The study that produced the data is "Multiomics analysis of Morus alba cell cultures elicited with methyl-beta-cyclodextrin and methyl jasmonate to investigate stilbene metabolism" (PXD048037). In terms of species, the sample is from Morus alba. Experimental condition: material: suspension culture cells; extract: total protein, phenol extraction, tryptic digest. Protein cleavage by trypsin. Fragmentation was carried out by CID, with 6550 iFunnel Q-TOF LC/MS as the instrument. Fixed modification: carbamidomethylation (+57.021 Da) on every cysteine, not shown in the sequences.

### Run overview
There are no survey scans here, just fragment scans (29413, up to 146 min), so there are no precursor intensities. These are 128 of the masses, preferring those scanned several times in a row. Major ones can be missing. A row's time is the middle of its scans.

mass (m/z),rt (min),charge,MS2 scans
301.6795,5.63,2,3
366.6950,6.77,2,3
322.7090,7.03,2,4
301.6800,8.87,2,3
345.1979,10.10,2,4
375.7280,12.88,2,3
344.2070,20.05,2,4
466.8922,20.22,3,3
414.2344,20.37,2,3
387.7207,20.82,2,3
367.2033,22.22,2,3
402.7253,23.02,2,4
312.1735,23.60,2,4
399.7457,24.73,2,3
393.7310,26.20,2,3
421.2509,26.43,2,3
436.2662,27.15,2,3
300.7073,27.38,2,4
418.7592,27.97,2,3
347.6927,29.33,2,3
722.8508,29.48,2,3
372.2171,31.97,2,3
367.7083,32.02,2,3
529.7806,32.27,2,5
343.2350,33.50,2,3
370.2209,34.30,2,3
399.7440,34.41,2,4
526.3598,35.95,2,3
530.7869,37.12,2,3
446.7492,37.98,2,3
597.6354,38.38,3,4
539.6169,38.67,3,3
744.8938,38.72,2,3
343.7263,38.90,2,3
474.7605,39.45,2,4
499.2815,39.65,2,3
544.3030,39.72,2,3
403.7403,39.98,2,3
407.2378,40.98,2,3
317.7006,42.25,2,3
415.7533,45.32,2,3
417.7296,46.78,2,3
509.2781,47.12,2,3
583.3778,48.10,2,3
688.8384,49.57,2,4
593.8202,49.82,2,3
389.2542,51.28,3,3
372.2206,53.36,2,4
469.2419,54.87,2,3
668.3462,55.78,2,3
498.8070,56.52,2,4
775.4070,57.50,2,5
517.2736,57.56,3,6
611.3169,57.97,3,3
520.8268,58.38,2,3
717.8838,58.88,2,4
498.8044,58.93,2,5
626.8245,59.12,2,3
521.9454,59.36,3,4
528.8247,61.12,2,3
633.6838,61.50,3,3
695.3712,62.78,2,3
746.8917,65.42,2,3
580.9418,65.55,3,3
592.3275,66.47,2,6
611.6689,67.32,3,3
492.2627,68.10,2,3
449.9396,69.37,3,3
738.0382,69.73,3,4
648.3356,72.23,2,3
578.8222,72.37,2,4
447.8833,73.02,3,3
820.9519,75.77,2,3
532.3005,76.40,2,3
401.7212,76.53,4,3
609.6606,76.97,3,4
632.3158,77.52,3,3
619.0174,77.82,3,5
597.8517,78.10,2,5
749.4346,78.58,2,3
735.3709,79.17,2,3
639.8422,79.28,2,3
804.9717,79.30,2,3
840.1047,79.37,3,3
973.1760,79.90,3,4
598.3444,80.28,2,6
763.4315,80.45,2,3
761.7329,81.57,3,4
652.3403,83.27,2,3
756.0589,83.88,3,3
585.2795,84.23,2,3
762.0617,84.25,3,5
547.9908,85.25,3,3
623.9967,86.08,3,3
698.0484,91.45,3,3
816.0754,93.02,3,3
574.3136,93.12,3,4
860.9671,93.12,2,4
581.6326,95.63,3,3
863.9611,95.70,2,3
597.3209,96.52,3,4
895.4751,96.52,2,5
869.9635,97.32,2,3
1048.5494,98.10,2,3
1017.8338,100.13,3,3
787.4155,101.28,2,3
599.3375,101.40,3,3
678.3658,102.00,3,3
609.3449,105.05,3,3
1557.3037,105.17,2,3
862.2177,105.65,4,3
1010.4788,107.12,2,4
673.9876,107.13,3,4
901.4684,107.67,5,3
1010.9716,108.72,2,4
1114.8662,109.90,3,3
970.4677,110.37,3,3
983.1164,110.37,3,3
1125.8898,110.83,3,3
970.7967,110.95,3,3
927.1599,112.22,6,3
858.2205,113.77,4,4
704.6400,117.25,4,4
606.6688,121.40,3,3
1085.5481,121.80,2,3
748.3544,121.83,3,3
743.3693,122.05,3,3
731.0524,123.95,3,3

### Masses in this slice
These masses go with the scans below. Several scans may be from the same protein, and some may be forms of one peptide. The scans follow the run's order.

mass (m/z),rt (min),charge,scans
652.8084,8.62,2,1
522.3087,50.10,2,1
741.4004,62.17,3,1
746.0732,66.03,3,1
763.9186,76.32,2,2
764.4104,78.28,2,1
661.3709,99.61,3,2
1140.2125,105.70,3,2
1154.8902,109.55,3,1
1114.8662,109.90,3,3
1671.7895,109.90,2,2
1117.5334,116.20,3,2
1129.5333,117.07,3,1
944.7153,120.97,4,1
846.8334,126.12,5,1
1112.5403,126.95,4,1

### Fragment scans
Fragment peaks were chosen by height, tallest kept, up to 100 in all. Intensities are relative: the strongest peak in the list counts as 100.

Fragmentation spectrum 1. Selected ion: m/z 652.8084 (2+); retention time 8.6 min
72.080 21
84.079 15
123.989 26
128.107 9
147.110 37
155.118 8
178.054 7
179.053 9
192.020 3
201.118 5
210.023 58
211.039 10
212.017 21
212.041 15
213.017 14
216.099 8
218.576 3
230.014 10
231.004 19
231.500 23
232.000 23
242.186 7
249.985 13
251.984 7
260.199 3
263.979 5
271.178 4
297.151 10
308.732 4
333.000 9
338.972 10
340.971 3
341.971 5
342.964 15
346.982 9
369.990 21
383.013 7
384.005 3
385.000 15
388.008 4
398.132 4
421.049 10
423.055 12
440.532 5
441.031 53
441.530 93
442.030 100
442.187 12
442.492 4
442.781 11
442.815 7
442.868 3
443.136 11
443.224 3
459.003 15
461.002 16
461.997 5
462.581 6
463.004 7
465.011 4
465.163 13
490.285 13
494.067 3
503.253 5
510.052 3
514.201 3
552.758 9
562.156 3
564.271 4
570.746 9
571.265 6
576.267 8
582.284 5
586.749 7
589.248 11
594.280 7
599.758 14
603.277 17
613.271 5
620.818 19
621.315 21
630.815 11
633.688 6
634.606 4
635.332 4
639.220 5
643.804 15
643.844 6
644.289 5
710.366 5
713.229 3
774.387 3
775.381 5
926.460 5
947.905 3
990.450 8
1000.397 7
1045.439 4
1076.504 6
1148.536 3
Fragment assignments:
V immonium: 72.080
y2-H2O: 242.186
y2: 260.199
b3-H2O: 297.151
y4: 490.285
b9-H2O(2+): 514.201
y9(2+): 552.758
b10-H2O(2+): 570.746
y10-H2O(2+): 594.280
y10(2+): 603.277
parent-CH4SO(2+): 620.818
parent-CH4SO(2+) isotope: 621.315
parent-H2O(2+): 643.804
parent-NH3(2+): 644.289
y6: 774.387
y8-CH4SO: 926.460
y8: 990.450
b9: 1045.439
Putative peptide: VTNSEHM[+15.9949]TELK, 90%

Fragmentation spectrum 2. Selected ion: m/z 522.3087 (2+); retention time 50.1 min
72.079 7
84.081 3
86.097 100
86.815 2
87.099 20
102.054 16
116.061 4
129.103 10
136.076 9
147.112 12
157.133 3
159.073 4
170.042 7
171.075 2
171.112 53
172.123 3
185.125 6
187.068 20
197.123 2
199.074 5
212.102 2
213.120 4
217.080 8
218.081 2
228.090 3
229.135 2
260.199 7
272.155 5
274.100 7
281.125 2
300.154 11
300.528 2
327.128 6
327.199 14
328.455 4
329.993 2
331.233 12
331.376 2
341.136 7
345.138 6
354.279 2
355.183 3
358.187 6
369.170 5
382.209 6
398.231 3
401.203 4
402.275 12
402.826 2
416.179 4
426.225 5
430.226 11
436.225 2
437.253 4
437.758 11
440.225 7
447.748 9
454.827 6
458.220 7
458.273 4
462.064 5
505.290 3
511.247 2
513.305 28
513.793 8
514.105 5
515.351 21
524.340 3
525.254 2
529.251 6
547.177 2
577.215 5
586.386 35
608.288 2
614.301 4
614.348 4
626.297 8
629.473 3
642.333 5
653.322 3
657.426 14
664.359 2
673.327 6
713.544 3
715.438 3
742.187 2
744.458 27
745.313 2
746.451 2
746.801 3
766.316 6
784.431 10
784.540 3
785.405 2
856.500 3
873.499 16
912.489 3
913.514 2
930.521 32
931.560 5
Fragment assignments:
K-NH3 immonium: 84.081
L/I immonium: 86.097
L/I immonium isotope: 87.099
E immonium: 102.054
y1-H2O: 129.103
y1: 147.112
AI-CO internal: 157.133
b2: 171.112
AI internal: 185.125
ES internal: 217.080
y2: 260.199
a3: 272.155
GES internal: 274.100
b3: 300.154
AAIA internal: 327.199
y3: 331.233
GESA internal: 345.138
b4-H2O: 369.170
y4: 402.275
a5: 430.226
y9(2+): 437.253
b5: 458.220
b6-H2O: 511.247
parent-H2O(2+): 513.305
parent-NH3(2+): 513.793
y5: 515.351
y6: 586.386
y7: 657.426
y8: 744.458
y9: 873.499
y10: 930.521
Putative peptide: LGESAAIAAIK, 50% or LGESAAIAALK, 50%
The I/L forms fit the peaks equally well.

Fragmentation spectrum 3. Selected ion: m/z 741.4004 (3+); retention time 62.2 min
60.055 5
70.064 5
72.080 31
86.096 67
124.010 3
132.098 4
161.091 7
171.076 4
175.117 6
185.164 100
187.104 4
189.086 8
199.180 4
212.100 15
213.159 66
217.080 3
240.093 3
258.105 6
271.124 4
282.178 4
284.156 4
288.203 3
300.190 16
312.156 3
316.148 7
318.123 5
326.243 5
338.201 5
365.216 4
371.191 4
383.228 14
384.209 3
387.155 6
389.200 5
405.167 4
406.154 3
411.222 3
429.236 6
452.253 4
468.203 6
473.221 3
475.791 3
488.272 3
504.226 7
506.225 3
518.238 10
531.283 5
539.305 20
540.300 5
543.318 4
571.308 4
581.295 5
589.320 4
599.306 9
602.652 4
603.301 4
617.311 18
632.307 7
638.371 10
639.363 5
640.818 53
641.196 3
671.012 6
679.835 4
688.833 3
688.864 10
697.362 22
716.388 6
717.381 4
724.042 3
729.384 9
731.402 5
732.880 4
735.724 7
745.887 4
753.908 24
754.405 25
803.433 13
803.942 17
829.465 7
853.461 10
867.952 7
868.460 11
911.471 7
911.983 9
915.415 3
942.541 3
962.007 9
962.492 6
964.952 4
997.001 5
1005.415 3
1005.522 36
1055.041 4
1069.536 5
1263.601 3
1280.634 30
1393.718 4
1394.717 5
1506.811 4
Fragment assignments:
P immonium: 70.064
V immonium: 72.080
L/I immonium: 86.096
ST-CO internal: 161.091
ST-H2O internal: 171.076
y1: 175.117
a2: 185.164
ST internal: 189.086
b2: 213.159
SE internal: 217.080
b3-H2O: 282.178
y2: 288.203
b3: 300.190
SEV internal: 316.148
VIL internal: 326.243
b4-H2O: 383.228
SEVI internal: 429.236
b5: 488.272
y5: 539.305
a6: 589.320
b6-H2O: 599.306
b6: 617.311
y12-NH3(2+): 632.307
y6: 638.371
y12(2+): 640.818
y13(2+): 697.362
b7: 716.388
parent-NH3(3+): 735.724
y14(2+): 753.908
y14(2+) isotope: 754.405
y15(2+): 803.433
b8: 829.465
y8: 853.461
y16(2+): 867.952
y16(2+) isotope: 868.460
y17(2+): 911.471
b9: 942.541
y18(2+): 962.007
y19-NH3(2+): 997.001
y19(2+): 1005.522
y20(2+): 1055.041
y10: 1069.536
y12-NH3: 1263.601
y12: 1280.634
y13: 1393.718
y13 isotope: 1394.717
y14: 1506.811
Putative peptide: LVSTSEVILPNSENTVGGHLR, 99%

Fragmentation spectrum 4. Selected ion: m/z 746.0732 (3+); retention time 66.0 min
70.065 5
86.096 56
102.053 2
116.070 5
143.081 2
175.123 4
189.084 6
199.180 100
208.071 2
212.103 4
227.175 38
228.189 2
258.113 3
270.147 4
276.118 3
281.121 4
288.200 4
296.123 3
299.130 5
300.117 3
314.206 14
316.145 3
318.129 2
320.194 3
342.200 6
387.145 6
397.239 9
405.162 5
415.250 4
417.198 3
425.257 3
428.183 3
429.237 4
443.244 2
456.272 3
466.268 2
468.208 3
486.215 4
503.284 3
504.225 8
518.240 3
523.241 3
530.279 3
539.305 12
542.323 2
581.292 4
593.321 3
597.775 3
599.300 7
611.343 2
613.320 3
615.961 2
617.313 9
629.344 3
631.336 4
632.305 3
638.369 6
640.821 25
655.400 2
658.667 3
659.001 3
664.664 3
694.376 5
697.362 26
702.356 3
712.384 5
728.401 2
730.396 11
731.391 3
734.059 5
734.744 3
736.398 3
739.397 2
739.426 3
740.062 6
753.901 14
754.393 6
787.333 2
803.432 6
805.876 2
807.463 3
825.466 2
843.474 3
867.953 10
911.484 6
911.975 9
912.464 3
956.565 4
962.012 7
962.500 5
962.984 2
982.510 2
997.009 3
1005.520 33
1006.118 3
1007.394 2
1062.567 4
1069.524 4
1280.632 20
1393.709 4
Fragment assignments:
P immonium: 70.065
L/I immonium: 86.096
ST internal: 189.084
a2: 199.180
PN internal: 212.103
b2: 227.175
STS internal: 276.118
y2: 288.200
TSE-H2O internal: 300.117
b3: 314.206
TSE internal: 318.129
EVI internal: 342.200
b4-H2O: 397.239
STSE internal: 405.162
b4: 415.250
TSEV internal: 417.198
y3: 425.257
SEVI internal: 429.237
y5: 539.305
b6-H2O: 613.320
b6: 631.336
y12-NH3(2+): 632.305
y6: 638.369
y12(2+): 640.821
y13(2+): 697.362
b7-H2O: 712.384
b7: 730.396
y7: 739.426
parent-H2O(3+): 740.062
y14(2+): 753.901
y15(2+): 803.432
b8-H2O: 825.466
b8: 843.474
y16(2+): 867.953
y17(2+): 911.484
b9: 956.565
y18(2+): 962.012
y9: 982.510
y19-NH3(2+): 997.009
y19(2+): 1005.520
y10: 1069.524
y12: 1280.632
y13: 1393.709
Putative peptide: LISTSEVILPNSENTVGGHLR, 99%

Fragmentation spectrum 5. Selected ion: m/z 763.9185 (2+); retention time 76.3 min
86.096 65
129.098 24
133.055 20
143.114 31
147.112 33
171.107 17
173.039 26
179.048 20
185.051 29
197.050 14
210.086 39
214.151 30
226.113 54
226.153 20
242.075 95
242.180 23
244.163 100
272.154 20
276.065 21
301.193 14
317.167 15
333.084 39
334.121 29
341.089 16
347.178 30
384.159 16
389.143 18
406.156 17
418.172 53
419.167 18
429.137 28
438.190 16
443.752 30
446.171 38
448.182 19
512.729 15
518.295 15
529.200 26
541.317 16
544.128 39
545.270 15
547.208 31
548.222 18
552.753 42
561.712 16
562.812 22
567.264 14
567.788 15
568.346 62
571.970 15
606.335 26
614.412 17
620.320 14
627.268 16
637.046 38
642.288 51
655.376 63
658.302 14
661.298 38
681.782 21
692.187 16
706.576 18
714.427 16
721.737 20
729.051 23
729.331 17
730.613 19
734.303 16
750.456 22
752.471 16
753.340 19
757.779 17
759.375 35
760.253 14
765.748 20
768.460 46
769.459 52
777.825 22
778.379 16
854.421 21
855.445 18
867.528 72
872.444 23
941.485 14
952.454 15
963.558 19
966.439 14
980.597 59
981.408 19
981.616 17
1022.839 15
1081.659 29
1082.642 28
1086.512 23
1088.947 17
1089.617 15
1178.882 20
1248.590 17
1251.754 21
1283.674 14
Fragment assignments:
L/I immonium: 86.096
y1: 147.112
y2-H2O: 226.153
y2: 244.163
b2: 276.065
b3: 333.084
a4: 418.172
b4: 446.171
b5-H2O: 529.200
b5: 547.208
y5: 568.346
b6-H2O: 642.288
y6: 655.376
y7-H2O: 750.456
b7: 759.375
y7: 768.460
y8: 867.528
b8: 872.444
b9-H2O: 941.485
y9: 980.597
y10: 1081.659
y12: 1251.754
b12: 1283.674
Putative peptide: DCGLTIVLSPQVPK, 99%

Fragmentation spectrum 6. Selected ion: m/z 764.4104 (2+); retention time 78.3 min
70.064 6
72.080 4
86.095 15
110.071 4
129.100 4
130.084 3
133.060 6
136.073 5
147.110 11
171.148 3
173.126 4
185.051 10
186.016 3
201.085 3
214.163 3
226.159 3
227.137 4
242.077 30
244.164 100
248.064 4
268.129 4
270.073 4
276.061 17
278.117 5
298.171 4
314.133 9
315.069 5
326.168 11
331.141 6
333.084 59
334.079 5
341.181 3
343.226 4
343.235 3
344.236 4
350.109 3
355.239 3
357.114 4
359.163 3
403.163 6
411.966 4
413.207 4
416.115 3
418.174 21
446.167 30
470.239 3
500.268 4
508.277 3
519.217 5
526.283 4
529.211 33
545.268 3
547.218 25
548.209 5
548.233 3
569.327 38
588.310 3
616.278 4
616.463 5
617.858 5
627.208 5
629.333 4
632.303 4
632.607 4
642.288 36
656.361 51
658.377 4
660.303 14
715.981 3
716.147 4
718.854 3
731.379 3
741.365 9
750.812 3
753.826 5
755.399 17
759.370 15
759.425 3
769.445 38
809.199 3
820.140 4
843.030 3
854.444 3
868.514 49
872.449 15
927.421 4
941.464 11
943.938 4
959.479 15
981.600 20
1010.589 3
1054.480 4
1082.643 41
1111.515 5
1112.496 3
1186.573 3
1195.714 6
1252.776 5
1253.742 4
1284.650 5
Fragment assignments:
P immonium: 70.064
V immonium: 72.080
L/I immonium: 86.095
y1-NH3: 130.084
y1: 147.110
y2-NH3: 227.137
y2: 244.164
b2: 276.061
SPE internal: 314.133
PEV internal: 326.168
CGL internal: 331.141
b3: 333.084
y3: 343.235
a4: 418.174
b4: 446.167
b5-H2O: 529.211
b5: 547.218
y5: 569.327
a6: 632.303
b6-H2O: 642.288
y6: 656.361
b6: 660.303
a7: 731.379
b7-H2O: 741.365
parent-H2O(2+): 755.399
b7: 759.370
y7: 769.445
b8-H2O: 854.444
y8: 868.514
b8: 872.449
b9-H2O: 941.464
b9: 959.479
y9: 981.600
y10: 1082.643
y11: 1195.714
y12: 1252.776
b12: 1284.650
Putative peptide: DCGLTIVLSPEVPK, 99%

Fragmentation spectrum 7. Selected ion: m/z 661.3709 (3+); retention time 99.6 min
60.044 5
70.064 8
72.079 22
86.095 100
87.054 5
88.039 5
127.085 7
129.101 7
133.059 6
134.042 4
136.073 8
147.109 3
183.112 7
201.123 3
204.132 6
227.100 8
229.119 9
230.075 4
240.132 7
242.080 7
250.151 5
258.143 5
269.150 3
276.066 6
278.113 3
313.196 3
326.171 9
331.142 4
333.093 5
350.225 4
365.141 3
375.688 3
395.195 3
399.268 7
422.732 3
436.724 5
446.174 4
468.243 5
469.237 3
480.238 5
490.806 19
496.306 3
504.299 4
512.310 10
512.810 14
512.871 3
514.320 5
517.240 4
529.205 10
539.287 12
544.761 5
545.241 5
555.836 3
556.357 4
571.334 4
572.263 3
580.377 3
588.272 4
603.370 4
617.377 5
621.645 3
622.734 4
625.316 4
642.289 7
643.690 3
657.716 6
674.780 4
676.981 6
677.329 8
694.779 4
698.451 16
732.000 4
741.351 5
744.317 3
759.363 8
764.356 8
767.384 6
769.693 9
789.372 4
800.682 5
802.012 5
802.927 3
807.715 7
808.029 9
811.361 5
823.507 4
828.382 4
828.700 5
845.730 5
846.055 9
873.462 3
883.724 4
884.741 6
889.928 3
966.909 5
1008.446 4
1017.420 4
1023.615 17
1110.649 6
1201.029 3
Compared with scan 6, the neutral mass is about 454.28 Da heavier. The peaks in common include that scan's b2, b3, b4 and b7. Moved by the same mass: that scan's y2 to 698.451 (y6 here), y5 to 1023.615 (y9 here), y6 to 1110.649 (y10 here).
Fragment assignments:
S immonium: 60.044
P immonium: 70.064
V immonium: 72.079
L/I immonium: 86.095
a1: 88.039
y1-H2O: 129.101
y2: 204.132
b2: 276.066
PEV internal: 326.171
CGL internal: 331.142
b3: 333.093
y7(2+): 399.268
b4: 446.174
y9(2+): 512.310
b5-H2O: 529.205
y10(2+): 555.836
y11-H2O(2+): 603.370
b6-H2O: 642.289
y6: 698.451
b7-H2O: 741.351
b7: 759.363
y9: 1023.615
y10: 1110.649
Putative peptide: DCGLTIVLSPEVPK[+43.0058]LIGK, 60% or DCGLTIVLSPEVPKLIGK[+43.0058], 25%
The doubt is over which residue is modified.

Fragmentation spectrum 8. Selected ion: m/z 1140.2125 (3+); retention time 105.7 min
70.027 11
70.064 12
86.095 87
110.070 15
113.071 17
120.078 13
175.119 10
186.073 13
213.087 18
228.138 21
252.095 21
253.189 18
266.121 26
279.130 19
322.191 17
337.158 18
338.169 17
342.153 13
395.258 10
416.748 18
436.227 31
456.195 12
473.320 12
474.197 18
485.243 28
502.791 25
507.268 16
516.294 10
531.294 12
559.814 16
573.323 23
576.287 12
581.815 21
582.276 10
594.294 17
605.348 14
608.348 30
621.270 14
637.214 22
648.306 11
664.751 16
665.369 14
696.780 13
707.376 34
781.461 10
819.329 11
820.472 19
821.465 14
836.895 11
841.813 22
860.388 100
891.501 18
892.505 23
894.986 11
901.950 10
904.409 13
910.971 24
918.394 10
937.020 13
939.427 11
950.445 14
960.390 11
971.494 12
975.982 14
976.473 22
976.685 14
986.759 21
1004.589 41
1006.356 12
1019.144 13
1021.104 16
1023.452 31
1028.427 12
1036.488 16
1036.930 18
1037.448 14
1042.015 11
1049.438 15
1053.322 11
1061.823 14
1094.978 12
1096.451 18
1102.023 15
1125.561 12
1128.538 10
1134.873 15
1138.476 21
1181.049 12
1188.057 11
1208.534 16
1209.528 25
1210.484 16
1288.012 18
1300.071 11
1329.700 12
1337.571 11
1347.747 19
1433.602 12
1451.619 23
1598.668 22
Fragment assignments: -
Putative peptide: none found

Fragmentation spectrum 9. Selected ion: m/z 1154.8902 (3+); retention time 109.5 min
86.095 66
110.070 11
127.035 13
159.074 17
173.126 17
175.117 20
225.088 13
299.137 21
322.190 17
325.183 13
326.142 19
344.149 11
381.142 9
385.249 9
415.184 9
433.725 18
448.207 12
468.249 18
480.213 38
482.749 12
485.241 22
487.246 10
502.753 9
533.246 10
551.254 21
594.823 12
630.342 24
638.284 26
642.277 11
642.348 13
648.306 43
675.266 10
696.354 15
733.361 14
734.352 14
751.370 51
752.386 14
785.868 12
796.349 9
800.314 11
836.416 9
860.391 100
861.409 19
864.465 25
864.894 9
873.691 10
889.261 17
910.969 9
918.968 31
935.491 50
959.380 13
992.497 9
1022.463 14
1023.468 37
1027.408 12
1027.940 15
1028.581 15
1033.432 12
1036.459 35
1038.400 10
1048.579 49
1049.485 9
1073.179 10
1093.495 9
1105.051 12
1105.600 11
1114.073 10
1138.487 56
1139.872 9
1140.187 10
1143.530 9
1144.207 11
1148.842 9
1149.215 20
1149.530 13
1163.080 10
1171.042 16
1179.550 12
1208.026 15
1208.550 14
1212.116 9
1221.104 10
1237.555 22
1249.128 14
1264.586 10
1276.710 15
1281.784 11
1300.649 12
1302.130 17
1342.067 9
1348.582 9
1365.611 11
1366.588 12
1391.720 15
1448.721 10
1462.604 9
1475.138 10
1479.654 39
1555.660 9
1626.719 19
Fragment assignments:
L/I immonium: 86.095
H immonium: 110.070
AS internal: 159.074
y1: 175.117
y2: 322.190
b10(2+): 468.249
b5: 480.213
y3: 485.241
b6-H2O: 533.246
b6: 551.254
b13-H2O(2+): 594.823
b14-H2O(2+): 630.342
b7: 638.284
y4: 648.306
b15(2+): 696.354
b8-H2O: 733.361
b8: 751.370
b18-H2O(2+): 836.416
y6: 860.391
b9: 864.465
b19(2+): 918.968
b10: 935.491
b20(2+): 992.497
y7: 1023.468
y16-NH3(2+): 1027.940
y16(2+): 1036.459
b11: 1048.579
y17(2+): 1093.495
b22-NH3(2+): 1105.051
b12: 1105.600
y8: 1138.487
parent-NH3(3+): 1149.215
b23(2+): 1163.080
y19(2+): 1179.550
y20(2+): 1208.026
y9: 1237.555
y21(2+): 1264.586
b25(2+): 1302.130
y10-NH3: 1348.582
y10: 1365.611
b15: 1391.720
y11-NH3: 1462.604
y11: 1479.654
y12: 1626.719
Putative peptide: GGHEVASILAIGTANPSNFFNQVDYPDYYFR, 99%

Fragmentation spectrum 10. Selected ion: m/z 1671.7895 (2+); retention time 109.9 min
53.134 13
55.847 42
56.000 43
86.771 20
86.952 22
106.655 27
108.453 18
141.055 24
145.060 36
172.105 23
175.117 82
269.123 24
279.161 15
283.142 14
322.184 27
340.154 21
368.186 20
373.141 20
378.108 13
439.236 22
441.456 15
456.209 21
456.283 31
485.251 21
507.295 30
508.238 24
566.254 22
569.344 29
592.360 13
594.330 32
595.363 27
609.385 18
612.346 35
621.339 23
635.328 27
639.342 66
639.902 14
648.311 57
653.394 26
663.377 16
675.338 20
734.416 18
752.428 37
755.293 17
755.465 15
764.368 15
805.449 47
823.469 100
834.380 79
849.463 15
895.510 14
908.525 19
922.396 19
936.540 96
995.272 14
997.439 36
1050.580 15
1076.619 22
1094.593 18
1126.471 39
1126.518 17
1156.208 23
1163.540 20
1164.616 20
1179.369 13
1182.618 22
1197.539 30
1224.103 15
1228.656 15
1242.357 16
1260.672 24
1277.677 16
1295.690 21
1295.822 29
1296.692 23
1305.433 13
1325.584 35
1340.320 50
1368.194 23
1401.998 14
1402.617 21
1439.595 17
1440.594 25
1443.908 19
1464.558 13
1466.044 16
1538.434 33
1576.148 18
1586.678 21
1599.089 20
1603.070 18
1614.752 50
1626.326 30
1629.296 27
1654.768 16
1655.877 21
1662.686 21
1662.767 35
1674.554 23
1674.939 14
Fragment assignments:
y1: 175.117
b4: 269.123
y2: 322.184
b5: 368.186
b6: 439.236
y3: 485.251
b8-H2O: 621.339
b8: 639.342
y4: 648.311
b9-H2O: 734.416
b9: 752.428
b10-H2O: 805.449
b10: 823.469
y6: 834.380
b11: 936.540
y7: 997.439
b13-H2O: 1076.619
y8: 1126.471
y9: 1197.539
b15-H2O: 1277.677
b15: 1295.690
b15 isotope: 1296.692
y10: 1325.584
y11: 1439.595
y11 isotope: 1440.594
y12: 1586.678
y29(2+): 1614.752
parent-H2O(2+): 1662.767
Putative peptide: GGPGVASILAIGTSNPSNYFNQAEYADYYFR, 99%

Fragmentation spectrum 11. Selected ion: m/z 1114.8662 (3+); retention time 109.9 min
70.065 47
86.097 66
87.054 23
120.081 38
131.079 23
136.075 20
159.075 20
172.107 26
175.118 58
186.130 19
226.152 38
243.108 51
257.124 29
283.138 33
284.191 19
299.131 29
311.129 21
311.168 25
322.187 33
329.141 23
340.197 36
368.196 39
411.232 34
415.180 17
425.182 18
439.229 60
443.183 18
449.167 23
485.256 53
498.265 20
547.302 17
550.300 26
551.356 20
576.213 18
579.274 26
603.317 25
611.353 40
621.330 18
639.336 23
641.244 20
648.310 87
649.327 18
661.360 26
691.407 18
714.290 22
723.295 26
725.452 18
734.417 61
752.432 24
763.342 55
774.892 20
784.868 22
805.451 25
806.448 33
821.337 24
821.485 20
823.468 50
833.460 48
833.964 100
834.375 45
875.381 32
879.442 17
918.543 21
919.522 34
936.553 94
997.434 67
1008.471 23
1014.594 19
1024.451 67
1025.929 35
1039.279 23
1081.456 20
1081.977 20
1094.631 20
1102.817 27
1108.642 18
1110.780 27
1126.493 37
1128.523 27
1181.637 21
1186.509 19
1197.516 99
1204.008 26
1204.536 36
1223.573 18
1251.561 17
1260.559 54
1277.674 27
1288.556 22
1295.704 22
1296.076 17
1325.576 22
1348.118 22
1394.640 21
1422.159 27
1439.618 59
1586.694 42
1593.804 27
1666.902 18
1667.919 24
Same neutral mass as scan 10, at another charge and at about the same time. The peaks in common include that scan's y4, y6, y7, y8, y9, y10, y11 and y12.
Fragment assignments:
P immonium: 70.065
L/I immonium: 86.097
a2: 87.054
F immonium: 120.081
Y immonium: 136.075
AS internal: 159.075
y1: 175.118
NQ internal: 243.108
y2: 322.187
a5: 340.197
b5: 368.196
a6: 411.232
NYF internal: 425.182
b6: 439.229
y3: 485.256
a8: 611.353
b8-H2O: 621.330
b8: 639.336
y4: 648.310
b9-H2O: 734.417
b9: 752.432
y5: 763.342
b10-H2O: 805.451
b10: 823.468
y6: 834.375
y13(2+): 875.381
b11-H2O: 918.543
b11: 936.553
y7: 997.434
y16(2+): 1024.451
y17(2+): 1081.456
b13: 1094.631
y8: 1126.493
b14: 1181.637
y9: 1197.516
y20(2+): 1204.008
y21-H2O(2+): 1251.561
y21(2+): 1260.559
b15-H2O: 1277.674
b15: 1295.704
y22(2+): 1296.076
y10: 1325.576
y11: 1439.618
y12: 1586.694
b18: 1593.804
Putative peptide: GGPGVASILAIGTSNPSNYFNQAEYADYYFR, 99%

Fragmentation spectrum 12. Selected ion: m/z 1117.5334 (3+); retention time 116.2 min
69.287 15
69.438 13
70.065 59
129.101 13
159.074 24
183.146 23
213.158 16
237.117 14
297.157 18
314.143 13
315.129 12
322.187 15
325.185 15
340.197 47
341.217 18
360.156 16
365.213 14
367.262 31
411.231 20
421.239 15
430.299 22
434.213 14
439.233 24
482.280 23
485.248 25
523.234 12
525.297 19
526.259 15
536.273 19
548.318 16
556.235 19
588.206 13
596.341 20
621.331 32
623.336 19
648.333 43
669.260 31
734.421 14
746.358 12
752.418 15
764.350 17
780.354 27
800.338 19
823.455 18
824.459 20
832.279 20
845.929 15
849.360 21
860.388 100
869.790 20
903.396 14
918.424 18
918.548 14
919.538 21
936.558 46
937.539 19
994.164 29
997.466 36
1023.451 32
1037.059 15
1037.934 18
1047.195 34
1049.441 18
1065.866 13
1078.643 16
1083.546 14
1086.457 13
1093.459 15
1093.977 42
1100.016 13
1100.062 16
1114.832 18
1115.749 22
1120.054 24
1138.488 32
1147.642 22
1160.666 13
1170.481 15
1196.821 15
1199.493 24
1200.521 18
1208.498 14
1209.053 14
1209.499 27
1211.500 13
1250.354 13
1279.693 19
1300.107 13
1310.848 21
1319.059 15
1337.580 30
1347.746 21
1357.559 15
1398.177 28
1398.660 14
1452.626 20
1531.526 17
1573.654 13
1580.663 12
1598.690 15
Fragment assignments:
P immonium: 70.065
NQA internal: 314.143
QAD internal: 315.129
y2: 322.187
PGVA internal: 325.185
a6: 411.231
b6: 439.233
y3: 485.248
PGVASI internal: 525.297
b7: 526.259
b8-H2O: 621.331
b9-H2O: 734.421
b9: 752.418
b10: 823.455
y6: 860.388
b11-H2O: 918.548
b11: 936.558
y7: 1023.451
y17(2+): 1093.459
y8: 1138.488
b14-H2O: 1147.642
y19-H2O(2+): 1170.481
y20-NH3(2+): 1199.493
y9: 1209.499
b15: 1279.693
y10: 1337.580
y12-H2O: 1580.663
y12: 1598.690
Putative peptide: GGPGVASILAIGTANPDNFFNQADYPDYYFR, 99%

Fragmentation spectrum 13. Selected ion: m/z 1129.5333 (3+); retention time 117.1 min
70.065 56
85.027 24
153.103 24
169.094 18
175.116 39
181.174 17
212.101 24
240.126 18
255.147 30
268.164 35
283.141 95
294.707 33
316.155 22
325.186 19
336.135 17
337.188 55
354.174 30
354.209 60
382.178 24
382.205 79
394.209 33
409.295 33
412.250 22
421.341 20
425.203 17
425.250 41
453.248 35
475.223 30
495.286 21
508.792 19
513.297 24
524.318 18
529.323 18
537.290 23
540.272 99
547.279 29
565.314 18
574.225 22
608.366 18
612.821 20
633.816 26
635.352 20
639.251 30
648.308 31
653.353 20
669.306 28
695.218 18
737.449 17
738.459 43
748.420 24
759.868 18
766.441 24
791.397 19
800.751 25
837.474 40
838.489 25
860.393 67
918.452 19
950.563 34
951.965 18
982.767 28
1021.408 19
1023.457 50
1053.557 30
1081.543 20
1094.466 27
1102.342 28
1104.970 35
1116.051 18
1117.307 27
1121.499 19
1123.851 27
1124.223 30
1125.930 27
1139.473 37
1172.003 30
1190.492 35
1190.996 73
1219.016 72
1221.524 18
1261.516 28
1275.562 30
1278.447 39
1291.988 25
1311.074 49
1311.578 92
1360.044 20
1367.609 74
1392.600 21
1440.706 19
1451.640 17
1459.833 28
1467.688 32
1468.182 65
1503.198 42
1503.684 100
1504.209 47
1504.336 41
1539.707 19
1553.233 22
Fragment assignments:
P immonium: 70.065
y1: 175.116
b3: 212.101
a4: 255.147
PAV internal: 268.164
b4: 283.141
GPAV internal: 325.186
y5(2+): 382.178
b5: 382.205
a6: 425.250
b6: 453.248
b7: 540.272
b8-H2O: 635.352
y4: 648.308
b8: 653.353
y10(2+): 669.306
b9-H2O: 748.420
b9: 766.441
b10: 837.474
y6: 860.393
b11: 950.563
y7: 1023.457
parent-NH3(3+): 1123.851
y19(2+): 1190.492
y19(2+) isotope: 1190.996
y20(2+): 1219.016
y21(2+): 1275.562
y22(2+): 1311.074
y22(2+) isotope: 1311.578
y23(2+): 1367.609
y11: 1451.640
y25(2+): 1467.688
y25(2+) isotope: 1468.182
y26(2+): 1503.198
Putative peptide: GGPAVASILAIGTANPDNFFNQADYPDYYFR with a sodium ion in place of a proton (+21.982 Da) (unlocalised), 90%

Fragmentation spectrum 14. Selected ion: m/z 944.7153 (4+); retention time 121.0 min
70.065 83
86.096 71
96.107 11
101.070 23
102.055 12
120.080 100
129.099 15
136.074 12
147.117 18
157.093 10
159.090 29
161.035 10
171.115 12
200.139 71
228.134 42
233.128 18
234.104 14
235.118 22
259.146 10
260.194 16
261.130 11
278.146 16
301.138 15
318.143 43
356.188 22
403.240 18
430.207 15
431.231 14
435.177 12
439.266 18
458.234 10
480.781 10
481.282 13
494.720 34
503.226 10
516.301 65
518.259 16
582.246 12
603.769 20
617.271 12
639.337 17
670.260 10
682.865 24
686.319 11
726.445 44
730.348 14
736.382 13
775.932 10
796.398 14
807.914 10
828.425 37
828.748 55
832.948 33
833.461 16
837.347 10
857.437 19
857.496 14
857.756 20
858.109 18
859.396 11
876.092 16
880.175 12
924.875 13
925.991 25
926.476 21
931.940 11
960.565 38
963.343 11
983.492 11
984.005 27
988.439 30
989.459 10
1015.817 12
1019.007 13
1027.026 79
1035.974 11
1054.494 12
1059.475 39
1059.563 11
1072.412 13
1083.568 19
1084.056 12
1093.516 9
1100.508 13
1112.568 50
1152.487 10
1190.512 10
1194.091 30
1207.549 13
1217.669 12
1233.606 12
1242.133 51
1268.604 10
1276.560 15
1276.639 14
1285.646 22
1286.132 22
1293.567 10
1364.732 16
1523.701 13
Fragment assignments:
P immonium: 70.065
L/I immonium: 86.096
Q immonium: 101.070
E immonium: 102.055
F immonium: 120.080
Y immonium: 136.074
W immonium: 159.090
a2: 200.139
b2: 228.134
PH internal: 235.118
y2: 260.194
PYG internal: 318.143
b3: 356.188
PYGI internal: 431.231
y10(2+): 480.781
IQTC internal: 503.226
y11(2+): 516.301
PYGIS internal: 518.259
b5: 617.271
y13(2+): 682.865
y8: 726.445
b6: 730.348
y15(2+): 775.932
y23(3+): 828.425
y16(2+): 832.948
y24(3+): 857.437
b7: 859.396
y17(2+): 925.991
y10: 960.565
y18(2+): 983.492
b8: 988.439
y19(2+): 1027.026
b9: 1059.475
y20(2+): 1083.568
y12: 1217.669
y23-NH3(2+): 1233.606
y23(2+): 1242.133
b11-NH3: 1276.560
y24-H2O(2+): 1276.639
y24(2+): 1285.646
b11: 1293.567
y13: 1364.732
Putative peptide: NIQTCLEEAFSPYGISDWNSVFWAPHPGGAAIIK, 99%

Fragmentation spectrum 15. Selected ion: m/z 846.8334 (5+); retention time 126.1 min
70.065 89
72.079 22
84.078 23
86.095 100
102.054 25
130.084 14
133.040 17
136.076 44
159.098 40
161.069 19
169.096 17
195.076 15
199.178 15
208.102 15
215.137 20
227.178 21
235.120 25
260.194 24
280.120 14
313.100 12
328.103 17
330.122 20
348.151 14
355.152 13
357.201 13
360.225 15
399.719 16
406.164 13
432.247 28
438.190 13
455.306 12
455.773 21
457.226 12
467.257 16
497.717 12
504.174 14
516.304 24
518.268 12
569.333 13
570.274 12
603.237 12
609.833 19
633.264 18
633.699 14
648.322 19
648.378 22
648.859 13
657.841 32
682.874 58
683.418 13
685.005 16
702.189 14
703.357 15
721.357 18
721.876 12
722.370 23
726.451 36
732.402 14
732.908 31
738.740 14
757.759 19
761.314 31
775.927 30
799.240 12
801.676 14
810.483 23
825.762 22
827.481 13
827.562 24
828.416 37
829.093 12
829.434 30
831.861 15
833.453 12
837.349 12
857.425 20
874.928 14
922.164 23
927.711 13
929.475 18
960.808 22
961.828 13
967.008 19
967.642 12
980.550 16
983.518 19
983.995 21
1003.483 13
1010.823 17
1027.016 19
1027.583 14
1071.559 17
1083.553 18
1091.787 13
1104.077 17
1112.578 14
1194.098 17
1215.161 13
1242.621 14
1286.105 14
Fragment assignments:
P immonium: 70.065
V immonium: 72.079
L/I immonium: 86.095
E immonium: 102.054
y1-NH3: 130.084
Y immonium: 136.076
a2: 199.178
b2: 227.178
y2: 260.194
b4: 455.306
PGGAAI internal: 467.257
y11(2+): 516.304
b5: 569.333
y13(2+): 682.874
y19(3+): 685.005
b12(2+): 721.876
y8: 726.451
y14(2+): 732.402
y15(2+): 775.927
b7: 810.483
y23(3+): 828.416
y24(3+): 857.425
y18(2+): 983.518
y19(2+): 1027.016
b9: 1071.559
y20(2+): 1083.553
Putative peptide: LIGK[+43.0058]NIQTCLEEAFSPYGISDWNSVFWAPHPGGAAIIK, 30% or [+43.0058]-LIGKNIQTCLEEAFSPYGISDWNSVFWAPHPGGAAIIK, 5%
The doubt is over which residue is modified.

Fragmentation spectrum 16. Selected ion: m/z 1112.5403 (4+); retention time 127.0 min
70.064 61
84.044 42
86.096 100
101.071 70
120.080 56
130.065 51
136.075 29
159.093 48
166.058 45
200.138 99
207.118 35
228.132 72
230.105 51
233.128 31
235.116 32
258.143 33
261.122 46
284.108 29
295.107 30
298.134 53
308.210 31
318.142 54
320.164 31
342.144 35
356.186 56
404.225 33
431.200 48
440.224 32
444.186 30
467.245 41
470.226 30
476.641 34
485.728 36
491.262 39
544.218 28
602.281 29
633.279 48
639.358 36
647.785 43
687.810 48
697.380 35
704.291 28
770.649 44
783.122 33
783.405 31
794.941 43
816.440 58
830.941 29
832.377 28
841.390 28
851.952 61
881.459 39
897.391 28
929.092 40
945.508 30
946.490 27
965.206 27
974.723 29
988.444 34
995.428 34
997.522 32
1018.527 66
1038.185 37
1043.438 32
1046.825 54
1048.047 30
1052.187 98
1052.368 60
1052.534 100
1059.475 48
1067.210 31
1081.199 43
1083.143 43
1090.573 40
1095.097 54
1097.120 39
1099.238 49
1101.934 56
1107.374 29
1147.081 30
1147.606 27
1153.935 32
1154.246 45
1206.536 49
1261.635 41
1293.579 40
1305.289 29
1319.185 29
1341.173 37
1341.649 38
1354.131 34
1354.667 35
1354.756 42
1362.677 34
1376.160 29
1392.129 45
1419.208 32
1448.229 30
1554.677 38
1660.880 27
Fragment assignments: -
Putative peptide: not identified

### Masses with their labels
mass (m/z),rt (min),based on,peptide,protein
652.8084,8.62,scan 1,VTNSEHM[+15.9949]TELK,CHS3
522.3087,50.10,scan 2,LGESAAIAAIK (I or L uncertain),a variant or close relative of CHS3
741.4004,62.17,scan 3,LVSTSEVILPNSENTVGGHLR,a variant or close relative of CHS3
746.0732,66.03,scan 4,LISTSEVILPNSENTVGGHLR,a variant or close relative of CHS3
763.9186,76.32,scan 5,DCGLTIVLSPQVPK,a variant or close relative of CHS3
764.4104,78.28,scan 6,DCGLTIVLSPEVPK,a variant or close relative of CHS3
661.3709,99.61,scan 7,DCGLTIVLSPEVPK[+43.0058]LIGK (site uncertain),a variant or close relative of CHS3
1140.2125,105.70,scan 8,unknown,-
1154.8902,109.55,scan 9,GGHEVASILAIGTANPSNFFNQVDYPDYYFR,a variant or close relative of CHS3
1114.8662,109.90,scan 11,GGPGVASILAIGTSNPSNYFNQAEYADYYFR,CHS3
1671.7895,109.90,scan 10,GGPGVASILAIGTSNPSNYFNQAEYADYYFR,CHS3
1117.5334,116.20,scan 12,GGPGVASILAIGTANPDNFFNQADYPDYYFR,a variant or close relative of CHS3
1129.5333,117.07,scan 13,"GGPAVASILAIGTANPDNFFNQADYPDYYFR, carrying a sodium ion in place of a proton (+21.982 Da) at an undetermined site",a variant or close relative of CHS3
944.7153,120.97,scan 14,NIQTCLEEAFSPYGISDWNSVFWAPHPGGAAIIK,a variant or close relative of CHS3
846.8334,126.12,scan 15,LIGK[+43.0058]NIQTCLEEAFSPYGISDWNSVFWAPHPGGAAIIK (only a guess),"a variant or close relative of CHS3, if the peptide is right"
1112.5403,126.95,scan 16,unknown,-

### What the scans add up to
- Scans 1, 2, 3, 4, 5, 6, 7, 9, 10, 11, 12, 13 and 14: 12 peptides of Chalcone synthase 3 (CHS3, A0A0M3STX2, Morus alba) or of its close relatives. Scan 15 may belong here too.